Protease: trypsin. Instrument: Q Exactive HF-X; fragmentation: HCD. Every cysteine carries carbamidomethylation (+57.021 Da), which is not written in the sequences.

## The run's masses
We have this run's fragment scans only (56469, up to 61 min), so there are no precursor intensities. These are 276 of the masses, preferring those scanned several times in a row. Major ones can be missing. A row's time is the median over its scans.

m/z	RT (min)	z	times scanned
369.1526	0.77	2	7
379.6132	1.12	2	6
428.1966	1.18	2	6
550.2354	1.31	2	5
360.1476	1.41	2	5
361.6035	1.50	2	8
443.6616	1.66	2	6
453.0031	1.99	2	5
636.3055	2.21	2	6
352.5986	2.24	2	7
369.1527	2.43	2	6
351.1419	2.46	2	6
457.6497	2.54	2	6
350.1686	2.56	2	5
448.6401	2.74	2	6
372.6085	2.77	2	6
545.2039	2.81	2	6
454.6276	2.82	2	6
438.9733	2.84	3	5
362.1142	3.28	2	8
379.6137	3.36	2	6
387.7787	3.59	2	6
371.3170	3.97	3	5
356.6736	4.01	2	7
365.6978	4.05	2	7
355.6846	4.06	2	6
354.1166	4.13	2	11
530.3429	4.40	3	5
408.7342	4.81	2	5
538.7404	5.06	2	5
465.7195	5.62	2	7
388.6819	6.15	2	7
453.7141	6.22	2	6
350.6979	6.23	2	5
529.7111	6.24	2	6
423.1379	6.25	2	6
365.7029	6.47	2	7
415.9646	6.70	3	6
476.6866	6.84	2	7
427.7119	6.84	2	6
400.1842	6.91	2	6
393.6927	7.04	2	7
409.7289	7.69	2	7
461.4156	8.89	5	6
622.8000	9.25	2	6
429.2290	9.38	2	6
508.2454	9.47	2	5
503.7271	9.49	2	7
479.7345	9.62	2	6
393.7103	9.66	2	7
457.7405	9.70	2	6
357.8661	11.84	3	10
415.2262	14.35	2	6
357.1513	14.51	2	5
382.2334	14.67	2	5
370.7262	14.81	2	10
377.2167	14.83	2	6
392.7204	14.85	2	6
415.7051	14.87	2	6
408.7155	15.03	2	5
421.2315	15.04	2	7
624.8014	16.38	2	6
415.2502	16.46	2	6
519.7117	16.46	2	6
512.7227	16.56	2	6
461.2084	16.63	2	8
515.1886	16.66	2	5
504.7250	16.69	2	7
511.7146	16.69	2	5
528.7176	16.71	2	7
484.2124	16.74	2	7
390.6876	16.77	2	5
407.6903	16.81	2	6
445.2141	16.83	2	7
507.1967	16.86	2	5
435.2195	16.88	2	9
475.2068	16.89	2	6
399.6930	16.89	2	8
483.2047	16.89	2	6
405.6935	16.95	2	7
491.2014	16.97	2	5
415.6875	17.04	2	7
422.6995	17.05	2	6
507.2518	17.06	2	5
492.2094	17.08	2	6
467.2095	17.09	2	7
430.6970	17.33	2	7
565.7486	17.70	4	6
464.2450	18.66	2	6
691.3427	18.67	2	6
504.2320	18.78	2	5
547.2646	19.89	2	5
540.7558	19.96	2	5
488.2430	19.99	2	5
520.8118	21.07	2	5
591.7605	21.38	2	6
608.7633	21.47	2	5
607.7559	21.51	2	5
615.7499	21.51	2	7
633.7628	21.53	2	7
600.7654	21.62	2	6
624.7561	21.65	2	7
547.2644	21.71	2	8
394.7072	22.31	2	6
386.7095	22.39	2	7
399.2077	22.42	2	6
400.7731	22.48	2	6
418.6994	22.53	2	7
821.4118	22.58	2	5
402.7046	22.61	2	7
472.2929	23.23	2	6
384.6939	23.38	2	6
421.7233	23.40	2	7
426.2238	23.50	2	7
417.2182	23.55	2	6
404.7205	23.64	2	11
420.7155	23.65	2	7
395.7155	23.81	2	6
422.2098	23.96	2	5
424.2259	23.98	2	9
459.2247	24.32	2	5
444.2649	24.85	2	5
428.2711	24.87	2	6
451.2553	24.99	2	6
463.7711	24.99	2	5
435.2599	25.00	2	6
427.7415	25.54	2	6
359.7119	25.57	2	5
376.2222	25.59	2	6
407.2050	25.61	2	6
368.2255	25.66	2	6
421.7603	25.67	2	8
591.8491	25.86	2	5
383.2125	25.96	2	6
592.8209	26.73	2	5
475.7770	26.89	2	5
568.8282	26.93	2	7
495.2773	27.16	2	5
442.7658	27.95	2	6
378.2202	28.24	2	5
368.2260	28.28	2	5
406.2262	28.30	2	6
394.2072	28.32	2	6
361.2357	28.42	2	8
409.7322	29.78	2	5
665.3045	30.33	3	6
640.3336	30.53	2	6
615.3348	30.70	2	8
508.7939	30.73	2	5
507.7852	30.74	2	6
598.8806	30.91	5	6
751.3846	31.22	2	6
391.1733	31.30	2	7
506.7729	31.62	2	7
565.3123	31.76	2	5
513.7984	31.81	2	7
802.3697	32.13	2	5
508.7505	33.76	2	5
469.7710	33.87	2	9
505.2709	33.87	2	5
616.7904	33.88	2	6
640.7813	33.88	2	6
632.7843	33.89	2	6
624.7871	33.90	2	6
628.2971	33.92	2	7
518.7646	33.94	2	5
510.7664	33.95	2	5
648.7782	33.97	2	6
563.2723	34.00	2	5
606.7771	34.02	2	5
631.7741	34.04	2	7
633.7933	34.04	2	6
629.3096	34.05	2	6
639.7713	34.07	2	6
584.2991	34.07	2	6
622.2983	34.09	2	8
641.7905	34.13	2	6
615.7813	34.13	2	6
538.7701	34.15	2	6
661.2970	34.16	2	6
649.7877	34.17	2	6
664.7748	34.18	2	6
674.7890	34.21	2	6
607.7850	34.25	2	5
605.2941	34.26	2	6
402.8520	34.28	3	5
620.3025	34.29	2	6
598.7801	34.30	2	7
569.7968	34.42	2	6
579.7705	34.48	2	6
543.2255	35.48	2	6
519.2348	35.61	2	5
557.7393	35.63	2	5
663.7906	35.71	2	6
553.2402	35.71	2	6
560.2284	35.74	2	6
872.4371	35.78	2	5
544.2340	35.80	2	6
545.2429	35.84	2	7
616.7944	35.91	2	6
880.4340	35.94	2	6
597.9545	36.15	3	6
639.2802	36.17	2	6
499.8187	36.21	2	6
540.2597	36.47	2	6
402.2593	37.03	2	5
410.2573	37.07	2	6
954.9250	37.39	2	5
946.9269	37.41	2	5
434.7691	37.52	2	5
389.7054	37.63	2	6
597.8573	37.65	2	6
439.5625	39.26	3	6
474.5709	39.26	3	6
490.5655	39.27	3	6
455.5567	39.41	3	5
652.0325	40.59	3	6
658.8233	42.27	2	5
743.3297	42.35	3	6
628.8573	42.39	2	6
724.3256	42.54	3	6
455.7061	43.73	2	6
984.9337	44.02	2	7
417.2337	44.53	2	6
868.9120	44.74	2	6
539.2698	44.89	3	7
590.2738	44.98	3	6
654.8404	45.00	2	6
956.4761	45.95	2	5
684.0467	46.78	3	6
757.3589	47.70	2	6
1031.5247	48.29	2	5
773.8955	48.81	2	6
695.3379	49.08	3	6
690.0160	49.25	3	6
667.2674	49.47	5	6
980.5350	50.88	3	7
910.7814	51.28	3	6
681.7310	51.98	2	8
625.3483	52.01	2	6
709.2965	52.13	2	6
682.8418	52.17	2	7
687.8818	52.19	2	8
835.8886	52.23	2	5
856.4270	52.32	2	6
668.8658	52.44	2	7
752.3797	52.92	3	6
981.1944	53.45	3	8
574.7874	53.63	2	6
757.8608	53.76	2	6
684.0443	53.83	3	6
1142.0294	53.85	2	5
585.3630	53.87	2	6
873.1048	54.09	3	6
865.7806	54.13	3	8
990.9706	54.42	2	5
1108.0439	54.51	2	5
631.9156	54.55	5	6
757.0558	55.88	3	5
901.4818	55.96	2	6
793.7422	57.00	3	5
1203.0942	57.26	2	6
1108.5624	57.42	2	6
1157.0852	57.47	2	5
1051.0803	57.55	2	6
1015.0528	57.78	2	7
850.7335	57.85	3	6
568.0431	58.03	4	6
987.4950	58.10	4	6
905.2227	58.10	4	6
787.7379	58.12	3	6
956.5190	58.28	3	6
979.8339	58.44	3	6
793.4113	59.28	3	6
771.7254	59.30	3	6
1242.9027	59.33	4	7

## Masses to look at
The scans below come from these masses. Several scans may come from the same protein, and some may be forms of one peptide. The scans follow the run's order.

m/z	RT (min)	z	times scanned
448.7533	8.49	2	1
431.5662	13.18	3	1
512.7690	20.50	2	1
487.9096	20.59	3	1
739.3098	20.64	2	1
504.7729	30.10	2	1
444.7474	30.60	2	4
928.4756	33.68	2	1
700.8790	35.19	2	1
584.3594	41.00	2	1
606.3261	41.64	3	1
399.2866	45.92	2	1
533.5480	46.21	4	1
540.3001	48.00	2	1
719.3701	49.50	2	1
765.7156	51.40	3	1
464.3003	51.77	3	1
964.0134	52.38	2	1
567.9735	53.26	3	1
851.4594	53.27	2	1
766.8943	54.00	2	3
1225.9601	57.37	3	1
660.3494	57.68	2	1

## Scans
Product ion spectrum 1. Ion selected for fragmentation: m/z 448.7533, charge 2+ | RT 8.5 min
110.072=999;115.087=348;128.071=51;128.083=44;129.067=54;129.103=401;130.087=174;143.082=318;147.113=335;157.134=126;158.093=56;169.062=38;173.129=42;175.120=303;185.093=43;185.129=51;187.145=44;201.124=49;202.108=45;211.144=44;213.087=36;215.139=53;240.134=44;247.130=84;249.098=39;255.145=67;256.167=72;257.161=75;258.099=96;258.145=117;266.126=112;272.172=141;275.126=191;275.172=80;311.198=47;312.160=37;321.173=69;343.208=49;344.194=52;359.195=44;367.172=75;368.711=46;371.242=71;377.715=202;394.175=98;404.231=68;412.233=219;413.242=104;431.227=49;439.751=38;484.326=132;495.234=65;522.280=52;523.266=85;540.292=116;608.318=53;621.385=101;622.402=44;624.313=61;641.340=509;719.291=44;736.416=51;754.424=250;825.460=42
Assignment: AALTQHQK (prob. 99%)
Explained peaks: y1+ = 147.113; y2+ = 275.172; y3+ = 412.233; y4+ = 540.292; y5+ = 641.340; y5++ = 321.173; y6+ = 754.424; y6++ = 377.715; y7+ = 825.460; b2+ = 143.082; b3+ = 256.167; y1-H2O+ = 129.103; y1-NH3+ = 130.087; y2-H2O+ = 257.161; y2-NH3+ = 258.145; y4-H2O+ = 522.280; y4-NH3+ = 523.266; y5-NH3+ = 624.313; y6-H2O+ = 736.416; y6-H2O++ = 368.711; y7-H2O++ = 404.231; a2+ = 115.087; p-H2O++ = 439.751; int AL-CO = 157.134; int AL = 185.129; int LT-CO = 187.145; int LT = 215.139; int QH = 266.126; int TQH = 367.172; int TQHQ = 495.234; Imm-H = 110.072

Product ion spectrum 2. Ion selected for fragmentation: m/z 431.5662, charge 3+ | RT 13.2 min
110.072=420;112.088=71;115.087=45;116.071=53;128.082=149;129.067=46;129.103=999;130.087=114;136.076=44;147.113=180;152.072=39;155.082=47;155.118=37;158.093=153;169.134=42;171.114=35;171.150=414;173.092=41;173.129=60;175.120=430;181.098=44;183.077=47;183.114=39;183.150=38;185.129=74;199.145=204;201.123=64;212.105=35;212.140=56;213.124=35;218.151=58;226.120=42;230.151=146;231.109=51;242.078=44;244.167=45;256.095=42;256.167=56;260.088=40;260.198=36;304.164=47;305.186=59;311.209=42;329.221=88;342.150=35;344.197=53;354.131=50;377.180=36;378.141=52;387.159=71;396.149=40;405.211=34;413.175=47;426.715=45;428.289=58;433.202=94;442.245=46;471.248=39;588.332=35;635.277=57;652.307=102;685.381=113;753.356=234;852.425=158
Assignment: HPVHHPNIWR (prob. 90%)
Explained peaks: y1+ = 175.120; y4+ = 588.332; y5+ = 685.381; b4+ = 471.248; y1-NH3+ = 158.093; Imm-H = 110.072; Imm-R-NH3 = 112.088

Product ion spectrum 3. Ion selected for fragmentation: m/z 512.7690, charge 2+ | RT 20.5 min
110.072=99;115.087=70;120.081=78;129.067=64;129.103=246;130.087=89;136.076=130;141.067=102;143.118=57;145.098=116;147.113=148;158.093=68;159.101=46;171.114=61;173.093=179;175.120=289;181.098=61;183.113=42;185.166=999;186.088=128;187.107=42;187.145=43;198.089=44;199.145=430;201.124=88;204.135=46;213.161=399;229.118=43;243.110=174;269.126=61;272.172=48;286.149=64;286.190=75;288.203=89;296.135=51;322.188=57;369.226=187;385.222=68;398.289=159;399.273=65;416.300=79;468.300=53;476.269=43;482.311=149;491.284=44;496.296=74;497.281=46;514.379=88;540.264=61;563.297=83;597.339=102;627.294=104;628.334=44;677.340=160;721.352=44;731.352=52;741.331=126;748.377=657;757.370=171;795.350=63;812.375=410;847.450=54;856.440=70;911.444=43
Assignment: LVANSAM[+15.9949]FR (prob. 99%)
Explained peaks: y1+ = 175.120; y2+ = 322.188; y4+ = 540.264; y5+ = 627.294; y6+ = 741.331; y7+ = 812.375; y8+ = 911.444; b2+ = 213.161; y1-NH3+ = 158.093; y5-CH4SO+ = 563.297; y6-CH4SO+ = 677.340; y7-CH4SO+ = 748.377; y7-NH3+ = 795.350; y8-CH4SO+ = 847.450; a2+ = 185.166; Imm-F = 120.081

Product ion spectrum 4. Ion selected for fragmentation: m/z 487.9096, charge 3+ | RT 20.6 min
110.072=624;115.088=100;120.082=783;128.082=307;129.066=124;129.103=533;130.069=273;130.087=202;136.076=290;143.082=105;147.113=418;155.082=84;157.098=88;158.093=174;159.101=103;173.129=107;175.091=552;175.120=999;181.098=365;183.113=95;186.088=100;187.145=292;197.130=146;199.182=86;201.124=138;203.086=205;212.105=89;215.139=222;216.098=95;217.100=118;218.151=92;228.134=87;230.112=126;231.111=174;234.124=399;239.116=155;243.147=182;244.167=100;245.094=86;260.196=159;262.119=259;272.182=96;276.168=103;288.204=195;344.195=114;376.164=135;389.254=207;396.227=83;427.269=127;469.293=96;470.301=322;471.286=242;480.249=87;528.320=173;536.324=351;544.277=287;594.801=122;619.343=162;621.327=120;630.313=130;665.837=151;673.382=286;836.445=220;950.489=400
Assignment: MAATHNYHFLTR (prob. 99%)
Explained peaks: y1+ = 175.120; y2+ = 276.168; y3+ = 389.254; y4+ = 536.324; y5+ = 673.382; y6+ = 836.445; y7+ = 950.489; y8++ = 544.277; y9++ = 594.801; y11++ = 665.837; b2+ = 203.086; y1-NH3+ = 158.093; a2+ = 175.091; int AA-CO = 115.088; int AA = 143.082; int LT-CO = 187.145; int LT-H2O = 197.130; int LT = 215.139; int TH = 239.116; Imm-H = 110.072; Imm-F = 120.082; Imm-Y = 136.076

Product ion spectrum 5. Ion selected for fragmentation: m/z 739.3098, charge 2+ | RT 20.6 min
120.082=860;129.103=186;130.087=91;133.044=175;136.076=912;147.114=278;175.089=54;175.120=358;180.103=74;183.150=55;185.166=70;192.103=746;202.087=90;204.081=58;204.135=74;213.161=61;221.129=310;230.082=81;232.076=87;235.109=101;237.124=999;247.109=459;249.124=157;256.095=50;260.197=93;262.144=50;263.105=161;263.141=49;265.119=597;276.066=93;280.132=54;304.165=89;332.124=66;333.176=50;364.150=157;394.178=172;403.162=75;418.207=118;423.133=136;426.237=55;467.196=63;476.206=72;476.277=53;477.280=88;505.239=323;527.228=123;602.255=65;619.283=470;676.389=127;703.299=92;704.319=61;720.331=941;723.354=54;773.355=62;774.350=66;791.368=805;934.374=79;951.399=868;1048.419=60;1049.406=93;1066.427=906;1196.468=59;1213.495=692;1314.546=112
Assignment: YTFDCATNSNER (prob. 99%)
Explained peaks: y1+ = 175.120; y2+ = 304.165; y3+ = 418.207; y4+ = 505.239; y5+ = 619.283; y6+ = 720.331; y7+ = 791.368; y8+ = 951.399; y8++ = 476.206; y9+ = 1066.427; y10+ = 1213.495; y11+ = 1314.546; b2+ = 265.119; y5-NH3+ = 602.255; y6-NH3+ = 703.299; y7-H2O+ = 773.355; y8-NH3+ = 934.374; y8-H2O++ = 467.196; y9-H2O+ = 1048.419; y9-NH3+ = 1049.406; y10-NH3+ = 1196.468; b2-H2O+ = 247.109; b3-H2O+ = 394.178; a2+ = 237.124; int CA-CO = 204.081; int TF-CO = 221.129; int CA = 232.076; int FD-CO = 235.109; int TF = 249.124; int FD = 263.105; int DC = 276.066; int TFD = 364.150; int FDC = 423.133; Imm-F = 120.082; Imm-C(cam) = 133.044; Imm-Y = 136.076

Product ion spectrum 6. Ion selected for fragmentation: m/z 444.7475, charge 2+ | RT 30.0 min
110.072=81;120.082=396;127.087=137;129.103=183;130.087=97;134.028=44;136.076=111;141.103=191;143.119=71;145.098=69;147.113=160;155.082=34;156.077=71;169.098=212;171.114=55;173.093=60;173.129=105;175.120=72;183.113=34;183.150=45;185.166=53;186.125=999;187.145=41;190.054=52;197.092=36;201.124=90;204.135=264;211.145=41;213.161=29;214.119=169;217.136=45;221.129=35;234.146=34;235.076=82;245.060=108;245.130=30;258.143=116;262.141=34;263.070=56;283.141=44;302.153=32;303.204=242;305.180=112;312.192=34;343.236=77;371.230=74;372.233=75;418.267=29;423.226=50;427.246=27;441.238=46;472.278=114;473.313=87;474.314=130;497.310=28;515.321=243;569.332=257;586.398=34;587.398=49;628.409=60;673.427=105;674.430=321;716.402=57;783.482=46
Assignment: ATFPPLDK (prob. 80%)
Explained peaks: y1+ = 147.113; y2+ = 262.141; y4+ = 472.278; y5+ = 569.332; y6+ = 716.402; b2+ = 173.093; y1-H2O+ = 129.103; y1-NH3+ = 130.087; b2-H2O+ = 155.082; b3-H2O+ = 302.153; a2+ = 145.098; Imm-F = 120.082
Looks chimeric with: NVSIGIVGK (2+, m/z 443.78): y2+ = 204.135; b2+ = 214.119; y3+ = 303.204; y5+ = 473.313; y6+ = 586.398; y7+ = 673.427

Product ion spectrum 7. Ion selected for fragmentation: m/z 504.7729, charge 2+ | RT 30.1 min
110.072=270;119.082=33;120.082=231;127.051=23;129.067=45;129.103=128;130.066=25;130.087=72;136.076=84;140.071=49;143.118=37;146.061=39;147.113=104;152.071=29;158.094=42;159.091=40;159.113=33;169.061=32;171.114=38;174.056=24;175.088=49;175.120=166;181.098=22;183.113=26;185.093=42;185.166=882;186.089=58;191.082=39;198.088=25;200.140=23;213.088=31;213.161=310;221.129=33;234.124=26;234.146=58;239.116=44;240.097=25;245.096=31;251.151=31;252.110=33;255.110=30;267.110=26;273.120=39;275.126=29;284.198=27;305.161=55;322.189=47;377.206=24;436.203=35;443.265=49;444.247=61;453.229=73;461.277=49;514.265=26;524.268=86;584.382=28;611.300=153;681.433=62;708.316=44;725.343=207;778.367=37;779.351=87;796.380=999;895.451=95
Against scan 3, the neutral mass is about 15.99 Da lighter. Recurring here: scan 3's b2+, y1+ and y2+. Shifted by that mass: that scan's y4+ to 524.268, y5+ to 611.300, y6+ to 725.343, y7+ to 796.380, y8+ to 895.451.
Assignment: LVANSAMFR (prob. 99%)
Explained peaks: y1+ = 175.120; y2+ = 322.189; y3+ = 453.229; y4+ = 524.268; y5+ = 611.300; y6+ = 725.343; y7+ = 796.380; y8+ = 895.451; b2+ = 213.161; b3+ = 284.198; y1-NH3+ = 158.094; y2-NH3+ = 305.161; y3-NH3+ = 436.203; y6-NH3+ = 708.316; y7-H2O+ = 778.367; y7-NH3+ = 779.351; a2+ = 185.166; int VA-CO = 143.118; int VA = 171.114; int AN = 186.089; int ANS-H2O = 255.110; int ANS = 273.120; Imm-F = 120.082

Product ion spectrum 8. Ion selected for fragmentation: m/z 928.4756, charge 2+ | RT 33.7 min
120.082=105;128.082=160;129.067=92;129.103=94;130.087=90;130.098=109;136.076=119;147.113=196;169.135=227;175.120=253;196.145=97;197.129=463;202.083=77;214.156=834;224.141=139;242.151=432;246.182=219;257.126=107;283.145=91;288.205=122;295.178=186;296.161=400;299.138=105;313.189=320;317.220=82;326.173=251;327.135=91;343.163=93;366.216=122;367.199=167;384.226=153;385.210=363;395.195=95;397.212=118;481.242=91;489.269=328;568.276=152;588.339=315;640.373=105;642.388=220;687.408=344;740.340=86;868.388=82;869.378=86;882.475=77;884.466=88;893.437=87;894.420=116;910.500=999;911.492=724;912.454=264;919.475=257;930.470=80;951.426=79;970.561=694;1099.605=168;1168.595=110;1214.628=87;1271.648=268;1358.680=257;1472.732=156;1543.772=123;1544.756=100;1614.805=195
Assignment: QIAANSGDEPSVVVNEVK (prob. 99%)
Explained peaks: y1+ = 147.113; y2+ = 246.182; y4+ = 489.269; y5+ = 588.339; y6+ = 687.408; y9+ = 970.561; y10+ = 1099.605; y11+ = 1214.628; y12+ = 1271.648; y13+ = 1358.680; y14+ = 1472.732; y15+ = 1543.772; y16+ = 1614.805; b2+ = 242.151; b3+ = 313.189; b4+ = 384.226; y1-H2O+ = 129.103; y1-NH3+ = 130.087; b2-H2O+ = 224.141; b3-H2O+ = 295.178; b3-NH3+ = 296.161; b4-H2O+ = 366.216; b4-NH3+ = 367.199; b5-NH3+ = 481.242; b6-NH3+ = 568.276; b9-H2O+ = 868.388; a2+ = 214.156; p-H2O++ = 919.475; int NS = 202.083; int AAN = 257.126; int VNE = 343.163

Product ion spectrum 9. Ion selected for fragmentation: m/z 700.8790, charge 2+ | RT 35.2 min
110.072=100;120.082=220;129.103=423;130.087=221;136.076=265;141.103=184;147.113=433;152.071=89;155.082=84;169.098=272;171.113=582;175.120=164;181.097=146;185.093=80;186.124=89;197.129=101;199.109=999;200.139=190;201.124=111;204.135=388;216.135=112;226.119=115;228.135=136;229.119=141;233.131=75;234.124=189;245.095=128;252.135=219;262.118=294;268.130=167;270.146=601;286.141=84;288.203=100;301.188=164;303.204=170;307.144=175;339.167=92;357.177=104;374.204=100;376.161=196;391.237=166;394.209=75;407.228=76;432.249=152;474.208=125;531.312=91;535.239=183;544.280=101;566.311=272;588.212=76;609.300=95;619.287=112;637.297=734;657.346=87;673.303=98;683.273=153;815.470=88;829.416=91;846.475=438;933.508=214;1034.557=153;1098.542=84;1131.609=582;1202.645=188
Assignment: TPAPTSPAFVEVGK (prob. 99%)
Explained peaks: y1+ = 147.113; y2+ = 204.135; y3+ = 303.204; y4+ = 432.249; y5+ = 531.312; y8+ = 846.475; y9+ = 933.508; y10+ = 1034.557; y11+ = 1131.609; y11++ = 566.311; y12+ = 1202.645; b2+ = 199.109; b3+ = 270.146; b11+ = 1098.542; y1-H2O+ = 129.103; y1-NH3+ = 130.087; y2-H2O+ = 186.124; b2-H2O+ = 181.097; b3-H2O+ = 252.135; a2+ = 171.113; int PA-CO = 141.103; int PA = 169.098; int SP = 185.093; int VE-CO = 201.124; int VE = 229.119; int PTS-H2O = 268.130; int PTS = 286.141; int APTS = 357.177; int PAFVE = 544.280; Imm-F = 120.082

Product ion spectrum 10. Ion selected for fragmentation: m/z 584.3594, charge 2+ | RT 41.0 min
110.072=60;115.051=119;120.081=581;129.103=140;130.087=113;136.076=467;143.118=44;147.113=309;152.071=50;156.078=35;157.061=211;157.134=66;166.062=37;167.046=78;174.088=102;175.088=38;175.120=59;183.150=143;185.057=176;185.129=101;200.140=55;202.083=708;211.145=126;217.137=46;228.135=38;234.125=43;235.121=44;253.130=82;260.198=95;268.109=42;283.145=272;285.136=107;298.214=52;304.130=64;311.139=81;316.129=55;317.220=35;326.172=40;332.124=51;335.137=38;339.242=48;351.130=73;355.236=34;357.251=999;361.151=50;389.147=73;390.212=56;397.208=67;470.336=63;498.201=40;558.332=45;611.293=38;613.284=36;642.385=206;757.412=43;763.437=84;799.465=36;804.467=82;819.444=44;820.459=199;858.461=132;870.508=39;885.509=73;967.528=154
Assignment: ALLALQGP[+15.9949]AAVK (prob. 40%)
Explained peaks: y1+ = 147.113; y3+ = 317.220; y6+ = 558.332; y8+ = 799.465; y9+ = 870.508; b2+ = 185.129; b3+ = 298.214; y1-H2O+ = 129.103; y1-NH3+ = 130.087; b8-NH3+ = 763.437; a2+ = 157.134

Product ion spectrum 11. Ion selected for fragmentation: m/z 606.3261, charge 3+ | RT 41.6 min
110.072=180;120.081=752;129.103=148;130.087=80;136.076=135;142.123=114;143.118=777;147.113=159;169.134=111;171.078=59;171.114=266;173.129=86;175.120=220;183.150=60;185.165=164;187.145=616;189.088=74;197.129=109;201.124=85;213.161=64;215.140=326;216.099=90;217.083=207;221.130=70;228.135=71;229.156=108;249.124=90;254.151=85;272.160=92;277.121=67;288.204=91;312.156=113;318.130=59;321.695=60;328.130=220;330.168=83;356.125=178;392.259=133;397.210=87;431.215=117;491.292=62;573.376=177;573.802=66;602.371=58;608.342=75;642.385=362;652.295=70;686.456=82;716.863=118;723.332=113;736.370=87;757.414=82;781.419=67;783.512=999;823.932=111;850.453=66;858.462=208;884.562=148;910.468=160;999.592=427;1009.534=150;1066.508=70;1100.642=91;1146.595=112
Assignment: not identified

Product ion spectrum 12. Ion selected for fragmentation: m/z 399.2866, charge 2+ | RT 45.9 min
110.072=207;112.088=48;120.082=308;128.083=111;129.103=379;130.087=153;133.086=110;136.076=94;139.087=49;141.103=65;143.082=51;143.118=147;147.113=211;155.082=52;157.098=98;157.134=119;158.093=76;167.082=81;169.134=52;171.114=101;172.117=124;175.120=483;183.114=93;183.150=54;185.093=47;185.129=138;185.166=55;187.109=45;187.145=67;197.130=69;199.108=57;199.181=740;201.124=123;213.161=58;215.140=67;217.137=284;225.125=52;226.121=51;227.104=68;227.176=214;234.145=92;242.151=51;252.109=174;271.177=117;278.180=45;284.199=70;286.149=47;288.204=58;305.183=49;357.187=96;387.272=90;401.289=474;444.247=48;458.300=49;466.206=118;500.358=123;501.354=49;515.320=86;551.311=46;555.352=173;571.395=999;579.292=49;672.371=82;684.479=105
Assignment: LIALVIR (prob. 99%)
Explained peaks: y1+ = 175.120; y2+ = 288.204; y3+ = 387.272; y4+ = 500.358; y5+ = 571.395; y6+ = 684.479; b2+ = 227.176; y1-NH3+ = 158.093; y2-NH3+ = 271.177; a2+ = 199.181; int ALV = 284.199; Imm-R-NH3 = 112.088

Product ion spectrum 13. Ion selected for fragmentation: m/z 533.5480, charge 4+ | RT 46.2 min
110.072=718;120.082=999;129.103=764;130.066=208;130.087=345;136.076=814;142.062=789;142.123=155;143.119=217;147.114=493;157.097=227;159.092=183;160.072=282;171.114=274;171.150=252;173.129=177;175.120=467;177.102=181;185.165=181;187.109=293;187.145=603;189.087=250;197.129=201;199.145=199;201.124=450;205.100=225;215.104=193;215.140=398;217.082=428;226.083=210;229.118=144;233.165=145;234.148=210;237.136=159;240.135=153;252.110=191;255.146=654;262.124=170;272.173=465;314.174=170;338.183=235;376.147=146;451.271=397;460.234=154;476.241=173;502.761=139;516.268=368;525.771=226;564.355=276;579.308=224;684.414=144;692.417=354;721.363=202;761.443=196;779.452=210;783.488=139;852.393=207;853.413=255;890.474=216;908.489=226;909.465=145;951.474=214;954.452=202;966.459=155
Assignment: VSALVAAGVDVVVVDTAHGHSK (prob. 90%)
Explained peaks: y1+ = 147.114; y2+ = 234.148; y8+ = 852.393; y9+ = 951.474; y9++ = 476.241; y10++ = 525.771; b2+ = 187.109; y1-H2O+ = 129.103; y1-NH3+ = 130.087; y3-H2O++ = 177.102; b3-H2O+ = 240.135; Imm-H = 110.072

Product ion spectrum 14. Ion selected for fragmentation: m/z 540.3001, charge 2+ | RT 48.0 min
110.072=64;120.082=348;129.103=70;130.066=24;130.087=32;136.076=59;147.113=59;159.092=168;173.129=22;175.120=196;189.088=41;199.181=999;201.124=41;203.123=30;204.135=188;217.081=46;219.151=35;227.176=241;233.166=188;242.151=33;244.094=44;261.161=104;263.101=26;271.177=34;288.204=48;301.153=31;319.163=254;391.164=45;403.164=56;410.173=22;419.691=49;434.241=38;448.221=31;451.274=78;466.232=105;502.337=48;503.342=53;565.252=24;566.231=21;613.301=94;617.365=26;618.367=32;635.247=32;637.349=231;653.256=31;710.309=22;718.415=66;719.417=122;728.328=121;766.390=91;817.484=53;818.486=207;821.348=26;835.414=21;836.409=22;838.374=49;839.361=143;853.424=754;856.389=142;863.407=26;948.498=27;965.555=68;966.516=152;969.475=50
Assignment: LLSEWYLR (prob. 99%)
Explained peaks: y1+ = 175.120; y2+ = 288.204; y4+ = 637.349; y5+ = 766.390; y6+ = 853.424; y7+ = 966.516; b2+ = 227.176; y2-NH3+ = 271.177; y3-NH3+ = 434.241; y6-H2O+ = 835.414; y7-H2O+ = 948.498; a2+ = 199.181; int LS-CO = 173.129; int SE-CO = 189.088; int LS = 201.124; int SE = 217.081; int SEW = 403.164; int SEWY = 566.231; Imm-Y = 136.076; Imm-W = 159.092

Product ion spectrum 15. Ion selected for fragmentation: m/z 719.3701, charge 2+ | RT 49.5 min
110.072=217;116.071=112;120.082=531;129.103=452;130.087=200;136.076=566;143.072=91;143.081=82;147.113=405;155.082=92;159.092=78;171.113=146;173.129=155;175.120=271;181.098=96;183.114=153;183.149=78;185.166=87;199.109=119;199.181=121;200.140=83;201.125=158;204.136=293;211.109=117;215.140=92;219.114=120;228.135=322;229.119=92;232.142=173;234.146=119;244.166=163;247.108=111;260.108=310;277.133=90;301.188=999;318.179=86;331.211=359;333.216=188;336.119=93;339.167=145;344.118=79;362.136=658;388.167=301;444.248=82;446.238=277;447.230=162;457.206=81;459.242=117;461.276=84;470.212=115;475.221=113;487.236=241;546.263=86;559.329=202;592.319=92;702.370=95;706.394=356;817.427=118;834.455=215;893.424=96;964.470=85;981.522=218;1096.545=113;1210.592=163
Assignment: LNNDFQFIDVGR (prob. 90%)
Explained peaks: y1+ = 175.120; y2+ = 232.142; y3+ = 331.211; y4+ = 446.238; y5+ = 559.329; y6+ = 706.394; y7+ = 834.455; y8+ = 981.522; y9+ = 1096.545; y10+ = 1210.592; b2+ = 228.135; b4+ = 457.206; y7-NH3+ = 817.427; b2-NH3+ = 211.109; a2+ = 200.140; Imm-F = 120.082

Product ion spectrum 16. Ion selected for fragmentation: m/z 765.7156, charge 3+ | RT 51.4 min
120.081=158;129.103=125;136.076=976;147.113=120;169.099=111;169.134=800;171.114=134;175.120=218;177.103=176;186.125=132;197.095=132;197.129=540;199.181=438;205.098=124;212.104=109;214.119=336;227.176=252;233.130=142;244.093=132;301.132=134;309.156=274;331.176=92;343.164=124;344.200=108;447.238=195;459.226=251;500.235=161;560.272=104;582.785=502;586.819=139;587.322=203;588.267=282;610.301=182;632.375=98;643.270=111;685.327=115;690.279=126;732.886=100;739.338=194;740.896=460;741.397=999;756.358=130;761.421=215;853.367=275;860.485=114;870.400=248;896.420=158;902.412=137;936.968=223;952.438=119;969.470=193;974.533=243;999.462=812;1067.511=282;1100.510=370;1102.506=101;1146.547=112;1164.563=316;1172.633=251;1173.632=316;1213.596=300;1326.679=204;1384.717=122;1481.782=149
Assignment: VNNEADINVLLTPYEYHYK (prob. 99%)
Explained peaks: y1+ = 147.113; y3+ = 447.238; y4+ = 610.301; y5+ = 739.338; y6+ = 902.412; y7+ = 999.462; y7++ = 500.235; y8+ = 1100.510; y9+ = 1213.596; y10+ = 1326.679; b2+ = 214.119; b6+ = 643.270; b7+ = 756.358; b8+ = 870.400; b9+ = 969.470; y1-H2O+ = 129.103; b2-NH3+ = 197.095; b8-NH3+ = 853.367; b9-NH3+ = 952.438; a2+ = 186.125; int DIN = 343.164; Imm-Y = 136.076
Looks chimeric with: ILPVFDEPPNPTNVEESLKR (3+, m/z 765.41): y1+ = 175.120; b2+ = 227.176; y5+ = 632.375; y6+ = 761.421; y7+ = 860.485; y8+ = 974.533; y10+ = 1172.633

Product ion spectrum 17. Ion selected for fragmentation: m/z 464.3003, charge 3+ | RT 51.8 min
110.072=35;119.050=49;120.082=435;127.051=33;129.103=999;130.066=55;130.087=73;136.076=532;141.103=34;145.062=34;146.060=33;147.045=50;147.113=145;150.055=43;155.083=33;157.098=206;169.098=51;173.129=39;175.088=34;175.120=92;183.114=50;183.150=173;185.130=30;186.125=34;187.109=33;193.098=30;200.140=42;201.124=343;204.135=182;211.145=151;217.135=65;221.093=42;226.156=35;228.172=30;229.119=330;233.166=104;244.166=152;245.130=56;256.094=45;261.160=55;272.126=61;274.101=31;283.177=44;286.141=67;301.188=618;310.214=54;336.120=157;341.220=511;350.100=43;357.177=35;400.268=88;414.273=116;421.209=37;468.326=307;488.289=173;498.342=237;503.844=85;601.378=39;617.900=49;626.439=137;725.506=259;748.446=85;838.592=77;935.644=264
Assignment: GVDLAPIVKPLLR (prob. 99%)
Explained peaks: y1+ = 175.120; y4+ = 498.342; y5+ = 626.439; y6+ = 725.506; y7+ = 838.592; y8+ = 935.644; y8++ = 468.326; y9++ = 503.844; y11++ = 617.900; b2+ = 157.098; b3+ = 272.126; a2+ = 129.103; int PIV = 310.214

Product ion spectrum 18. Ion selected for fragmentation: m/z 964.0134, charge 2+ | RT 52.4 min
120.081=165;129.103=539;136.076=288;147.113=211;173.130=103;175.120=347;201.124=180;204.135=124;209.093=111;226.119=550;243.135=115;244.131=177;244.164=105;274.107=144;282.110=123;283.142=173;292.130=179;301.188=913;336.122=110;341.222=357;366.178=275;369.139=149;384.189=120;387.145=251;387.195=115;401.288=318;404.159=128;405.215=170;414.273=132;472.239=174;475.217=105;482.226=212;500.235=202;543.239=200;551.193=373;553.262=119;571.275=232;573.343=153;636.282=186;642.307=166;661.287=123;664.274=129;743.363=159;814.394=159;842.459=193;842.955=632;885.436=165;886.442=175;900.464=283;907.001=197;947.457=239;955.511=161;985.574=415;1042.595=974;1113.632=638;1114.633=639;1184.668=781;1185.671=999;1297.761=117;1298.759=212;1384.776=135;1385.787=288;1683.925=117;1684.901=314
Assignment: DKPSDSIAAGPTTLGDLLR (prob. 99%)
Explained peaks: y1+ = 175.120; y3+ = 401.288; y5+ = 573.343; y9+ = 985.574; y10+ = 1042.595; y11+ = 1113.632; y12+ = 1184.668; y13+ = 1297.761; y14+ = 1384.776; y17+ = 1683.925; y17++ = 842.459; b2+ = 244.131; b5+ = 543.239; b7+ = 743.363; b8+ = 814.394; b9+ = 885.436; b2-H2O+ = 226.119; p-NH3++ = 955.511; int PSDSI = 500.235; int PSDSIA = 571.275; b9+ isotope = 886.442; y11+ isotope = 1114.633; y12+ isotope = 1185.671

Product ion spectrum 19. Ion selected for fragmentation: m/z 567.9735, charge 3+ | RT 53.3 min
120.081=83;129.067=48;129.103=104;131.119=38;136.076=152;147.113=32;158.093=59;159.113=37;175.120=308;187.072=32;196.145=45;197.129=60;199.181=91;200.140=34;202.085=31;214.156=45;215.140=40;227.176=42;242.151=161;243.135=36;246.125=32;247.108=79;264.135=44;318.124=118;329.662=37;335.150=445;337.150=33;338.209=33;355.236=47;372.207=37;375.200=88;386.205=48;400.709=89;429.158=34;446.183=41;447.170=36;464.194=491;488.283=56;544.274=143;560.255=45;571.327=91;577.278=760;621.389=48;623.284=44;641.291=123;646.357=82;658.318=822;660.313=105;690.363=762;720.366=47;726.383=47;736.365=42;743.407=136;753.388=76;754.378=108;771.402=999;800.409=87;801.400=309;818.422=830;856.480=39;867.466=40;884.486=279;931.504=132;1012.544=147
Assignment: KGATGENLLQLLECR (prob. 99%)
Explained peaks: y1+ = 175.120; y2+ = 335.150; y3+ = 464.194; y4+ = 577.278; y5+ = 690.363; y6+ = 818.422; y7+ = 931.504; b6+ = 544.274; b7+ = 658.318; b7++ = 329.662; b8+ = 771.402; b8++ = 386.205; b9+ = 884.486; b10+ = 1012.544; y1-NH3+ = 158.093; y2-NH3+ = 318.124; y3-H2O+ = 446.183; y3-NH3+ = 447.170; y4-NH3+ = 560.255; y6-H2O+ = 800.409; y6-NH3+ = 801.400; y6-H2O++ = 400.709; b7-NH3+ = 641.291; b8-H2O+ = 753.388; b8-NH3+ = 754.378; b9-NH3+ = 867.466; a8+ = 743.407; int GA = 129.067; int GE = 187.072; int LL-CO = 199.181; int LQ-CO = 214.156; int LE-CO = 215.140; int LL = 227.176; int LQ = 242.151; int LE = 243.135; int LLQ = 355.236

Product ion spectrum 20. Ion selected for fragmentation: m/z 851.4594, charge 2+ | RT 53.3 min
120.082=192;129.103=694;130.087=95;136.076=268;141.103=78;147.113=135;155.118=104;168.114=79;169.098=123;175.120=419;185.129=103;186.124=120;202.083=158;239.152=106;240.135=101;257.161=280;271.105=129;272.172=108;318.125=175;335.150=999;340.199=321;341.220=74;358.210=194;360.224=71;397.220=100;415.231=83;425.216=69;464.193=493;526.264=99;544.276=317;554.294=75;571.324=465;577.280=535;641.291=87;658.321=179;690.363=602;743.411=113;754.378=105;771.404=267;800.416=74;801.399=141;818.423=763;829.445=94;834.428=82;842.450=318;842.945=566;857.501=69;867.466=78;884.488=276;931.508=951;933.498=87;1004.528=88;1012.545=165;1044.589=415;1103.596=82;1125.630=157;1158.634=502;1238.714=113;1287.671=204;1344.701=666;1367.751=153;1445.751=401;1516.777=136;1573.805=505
Same neutral mass as scan 19, at another charge and at about the same time. Shared peaks include scan 19's b10+, y1+, y2+, y3+, y4+, y5+, y6+ and y7+.
Assignment: KGATGENLLQLLECR (prob. 99%)
Explained peaks: y1+ = 175.120; y2+ = 335.150; y3+ = 464.193; y4+ = 577.280; y5+ = 690.363; y6+ = 818.423; y7+ = 931.508; y8+ = 1044.589; y9+ = 1158.634; y10+ = 1287.671; y11+ = 1344.701; y12+ = 1445.751; y13+ = 1516.777; y14+ = 1573.805; b2+ = 186.124; b3+ = 257.161; b4+ = 358.210; b5+ = 415.231; b6+ = 544.276; b7+ = 658.321; b8+ = 771.404; b9+ = 884.488; b10+ = 1012.545; b11+ = 1125.630; b12+ = 1238.714; b13+ = 1367.751; y2-NH3+ = 318.125; y6-H2O+ = 800.416; y6-NH3+ = 801.399; b2-H2O+ = 168.114; b2-NH3+ = 169.098; b3-H2O+ = 239.152; b3-NH3+ = 240.135; b4-H2O+ = 340.199; b5-H2O+ = 397.220; b6-H2O+ = 526.264; b7-NH3+ = 641.291; b8-NH3+ = 754.378; b9-NH3+ = 867.466; a8+ = 743.411; p-H2O++ = 842.450; p-NH3++ = 842.945; int NLL = 341.220

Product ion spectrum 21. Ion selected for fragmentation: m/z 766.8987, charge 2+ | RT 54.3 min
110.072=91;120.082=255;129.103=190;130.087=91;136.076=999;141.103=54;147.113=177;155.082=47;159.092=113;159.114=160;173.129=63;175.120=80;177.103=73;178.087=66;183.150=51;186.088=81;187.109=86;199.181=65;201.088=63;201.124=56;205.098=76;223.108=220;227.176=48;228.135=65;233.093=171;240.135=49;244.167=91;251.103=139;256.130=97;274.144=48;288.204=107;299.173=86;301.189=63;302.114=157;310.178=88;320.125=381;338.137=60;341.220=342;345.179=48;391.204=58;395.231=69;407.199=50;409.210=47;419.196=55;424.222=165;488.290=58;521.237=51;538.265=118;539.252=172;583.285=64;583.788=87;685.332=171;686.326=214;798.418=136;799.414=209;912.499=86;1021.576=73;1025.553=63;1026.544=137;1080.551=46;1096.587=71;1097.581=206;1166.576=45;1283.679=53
Assignment: YSSVANLLFNNYK (prob. 99%)
Explained peaks: y1+ = 147.113; y2+ = 310.178; y3+ = 424.222; y4+ = 538.265; y5+ = 685.332; y6+ = 798.418; y8+ = 1025.553; y9+ = 1096.587; b2+ = 251.103; b3+ = 338.137; y1-H2O+ = 129.103; y1-NH3+ = 130.087; y3-NH3+ = 407.199; y4-NH3+ = 521.237; y6-NH3++ = 391.204; b2-H2O+ = 233.093; b3-H2O+ = 320.125; b4-H2O+ = 419.196; a2+ = 223.108; int SV-CO = 159.114; int AN = 186.088; int SV = 187.109; int LL-CO = 199.181; int LL = 227.176; int NL = 228.135; int SSV-H2O = 256.130; int SSV = 274.144; int ANL = 299.173; int NLL = 341.220; int SSVA = 345.179; int NLLF = 488.290; Imm-F = 120.082; Imm-Y = 136.076

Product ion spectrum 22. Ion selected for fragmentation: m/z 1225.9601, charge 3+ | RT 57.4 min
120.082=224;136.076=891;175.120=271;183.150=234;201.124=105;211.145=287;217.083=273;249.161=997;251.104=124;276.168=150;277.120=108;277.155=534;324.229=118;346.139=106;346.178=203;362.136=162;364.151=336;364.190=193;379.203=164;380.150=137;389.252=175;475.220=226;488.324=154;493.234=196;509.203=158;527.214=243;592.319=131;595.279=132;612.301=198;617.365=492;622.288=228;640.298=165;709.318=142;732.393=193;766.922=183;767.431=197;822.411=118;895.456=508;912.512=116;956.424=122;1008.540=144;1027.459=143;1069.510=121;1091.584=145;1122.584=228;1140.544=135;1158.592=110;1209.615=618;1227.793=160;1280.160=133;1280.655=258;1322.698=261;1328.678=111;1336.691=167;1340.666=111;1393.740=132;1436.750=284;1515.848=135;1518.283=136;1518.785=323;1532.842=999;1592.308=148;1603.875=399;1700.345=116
Assignment: LYSEFYSLLNETFNHNVAPLLSNIYDEVLTR picked at isotope +1 (prob. 98%)
Explained peaks: y1+ = 175.120; y2+ = 276.168; y3+ = 389.252; y4+ = 488.324; y5+ = 617.365; y6+ = 732.393; y7+ = 895.456; y8+ = 1008.540; y9+ = 1122.584; y10+ = 1209.615; y11+ = 1322.698; y13+ = 1532.842; y13++ = 766.922; y14+ = 1603.875; y22++ = 1280.160; y23++ = 1336.691; y25++ = 1436.750; y26++ = 1518.283; b2+ = 277.155; b3+ = 364.190; b4+ = 493.234; b5+ = 640.298; b29++ = 1700.345; b3-H2O+ = 346.178; b4-H2O+ = 475.220; b5-H2O+ = 622.288; a2+ = 249.161; int PL-CO = 183.150; int SL = 201.124; int PL = 211.145; int SE = 217.083; int YS = 251.104; int EF = 277.120; int PLL = 324.229; int SEF-H2O = 346.139; int YSE-H2O = 362.136; int SEF = 364.151; int YSE = 380.150; int YSEF = 527.214; Imm-F = 120.082; Imm-Y = 136.076; y22++ isotope = 1280.655; y26++ isotope = 1518.785

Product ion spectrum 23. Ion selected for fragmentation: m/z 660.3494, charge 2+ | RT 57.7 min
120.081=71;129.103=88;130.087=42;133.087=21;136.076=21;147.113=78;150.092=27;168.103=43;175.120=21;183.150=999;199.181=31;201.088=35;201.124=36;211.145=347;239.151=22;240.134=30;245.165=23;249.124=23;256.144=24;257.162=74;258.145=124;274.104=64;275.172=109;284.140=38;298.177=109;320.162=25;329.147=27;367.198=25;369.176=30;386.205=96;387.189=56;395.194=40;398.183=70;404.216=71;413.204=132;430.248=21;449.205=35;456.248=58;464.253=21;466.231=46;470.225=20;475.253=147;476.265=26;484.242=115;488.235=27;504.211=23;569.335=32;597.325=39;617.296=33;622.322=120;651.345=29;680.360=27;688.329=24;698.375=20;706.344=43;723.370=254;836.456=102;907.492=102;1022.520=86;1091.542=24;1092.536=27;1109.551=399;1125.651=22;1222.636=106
Assignment: PLSDAITFAEQK (prob. 99%)
Explained peaks: y1+ = 147.113; y2+ = 275.172; y3+ = 404.216; y4+ = 475.253; y5+ = 622.322; y6+ = 723.370; y7+ = 836.456; y8+ = 907.492; y9+ = 1022.520; y10+ = 1109.551; y11+ = 1222.636; b2+ = 211.145; b3+ = 298.177; b4+ = 413.204; b5+ = 484.242; b6+ = 597.325; b7+ = 698.375; y1-H2O+ = 129.103; y1-NH3+ = 130.087; y2-H2O+ = 257.162; y2-NH3+ = 258.145; y3-H2O+ = 386.205; y3-NH3+ = 387.189; y6-NH3+ = 706.344; y10-H2O+ = 1091.542; b4-H2O+ = 395.194; b5-H2O+ = 466.231; b7-H2O+ = 680.360; a2+ = 183.150; a5+ = 456.248; a6+ = 569.335; p-H2O++ = 651.345; int AE = 201.088; int LS = 201.124; int TF = 249.124; int SDA = 274.104; int TFA = 320.162; int AEQ = 329.147; int TFAE = 449.205; Imm-F = 120.081; y10-H2O+ isotope = 1092.536

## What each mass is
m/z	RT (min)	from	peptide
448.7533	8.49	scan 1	AALTQHQK
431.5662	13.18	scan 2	HPVHHPNIWR
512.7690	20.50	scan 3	LVANSAM[+15.9949]FR
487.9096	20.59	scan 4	MAATHNYHFLTR
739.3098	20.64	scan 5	YTFDCATNSNER
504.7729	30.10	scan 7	LVANSAMFR
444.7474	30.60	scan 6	ATFPPLDK (uncertain)
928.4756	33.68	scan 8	QIAANSGDEPSVVVNEVK
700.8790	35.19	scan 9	TPAPTSPAFVEVGK
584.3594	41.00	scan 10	ALLALQGP[+15.9949]AAVK (only a guess)
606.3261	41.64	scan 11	no label
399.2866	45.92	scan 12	LIALVIR
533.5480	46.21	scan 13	VSALVAAGVDVVVVDTAHGHSK
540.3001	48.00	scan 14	LLSEWYLR
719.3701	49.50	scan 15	LNNDFQFIDVGR
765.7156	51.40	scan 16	VNNEADINVLLTPYEYHYK
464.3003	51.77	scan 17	GVDLAPIVKPLLR
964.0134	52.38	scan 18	DKPSDSIAAGPTTLGDLLR
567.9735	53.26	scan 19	KGATGENLLQLLECR
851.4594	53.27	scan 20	KGATGENLLQLLECR
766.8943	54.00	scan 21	YSSVANLLFNNYK
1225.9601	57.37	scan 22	LYSEFYSLLNETFNHNVAPLLSNIYDEVLTR picked at isotope +1
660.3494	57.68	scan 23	PLSDAITFAEQK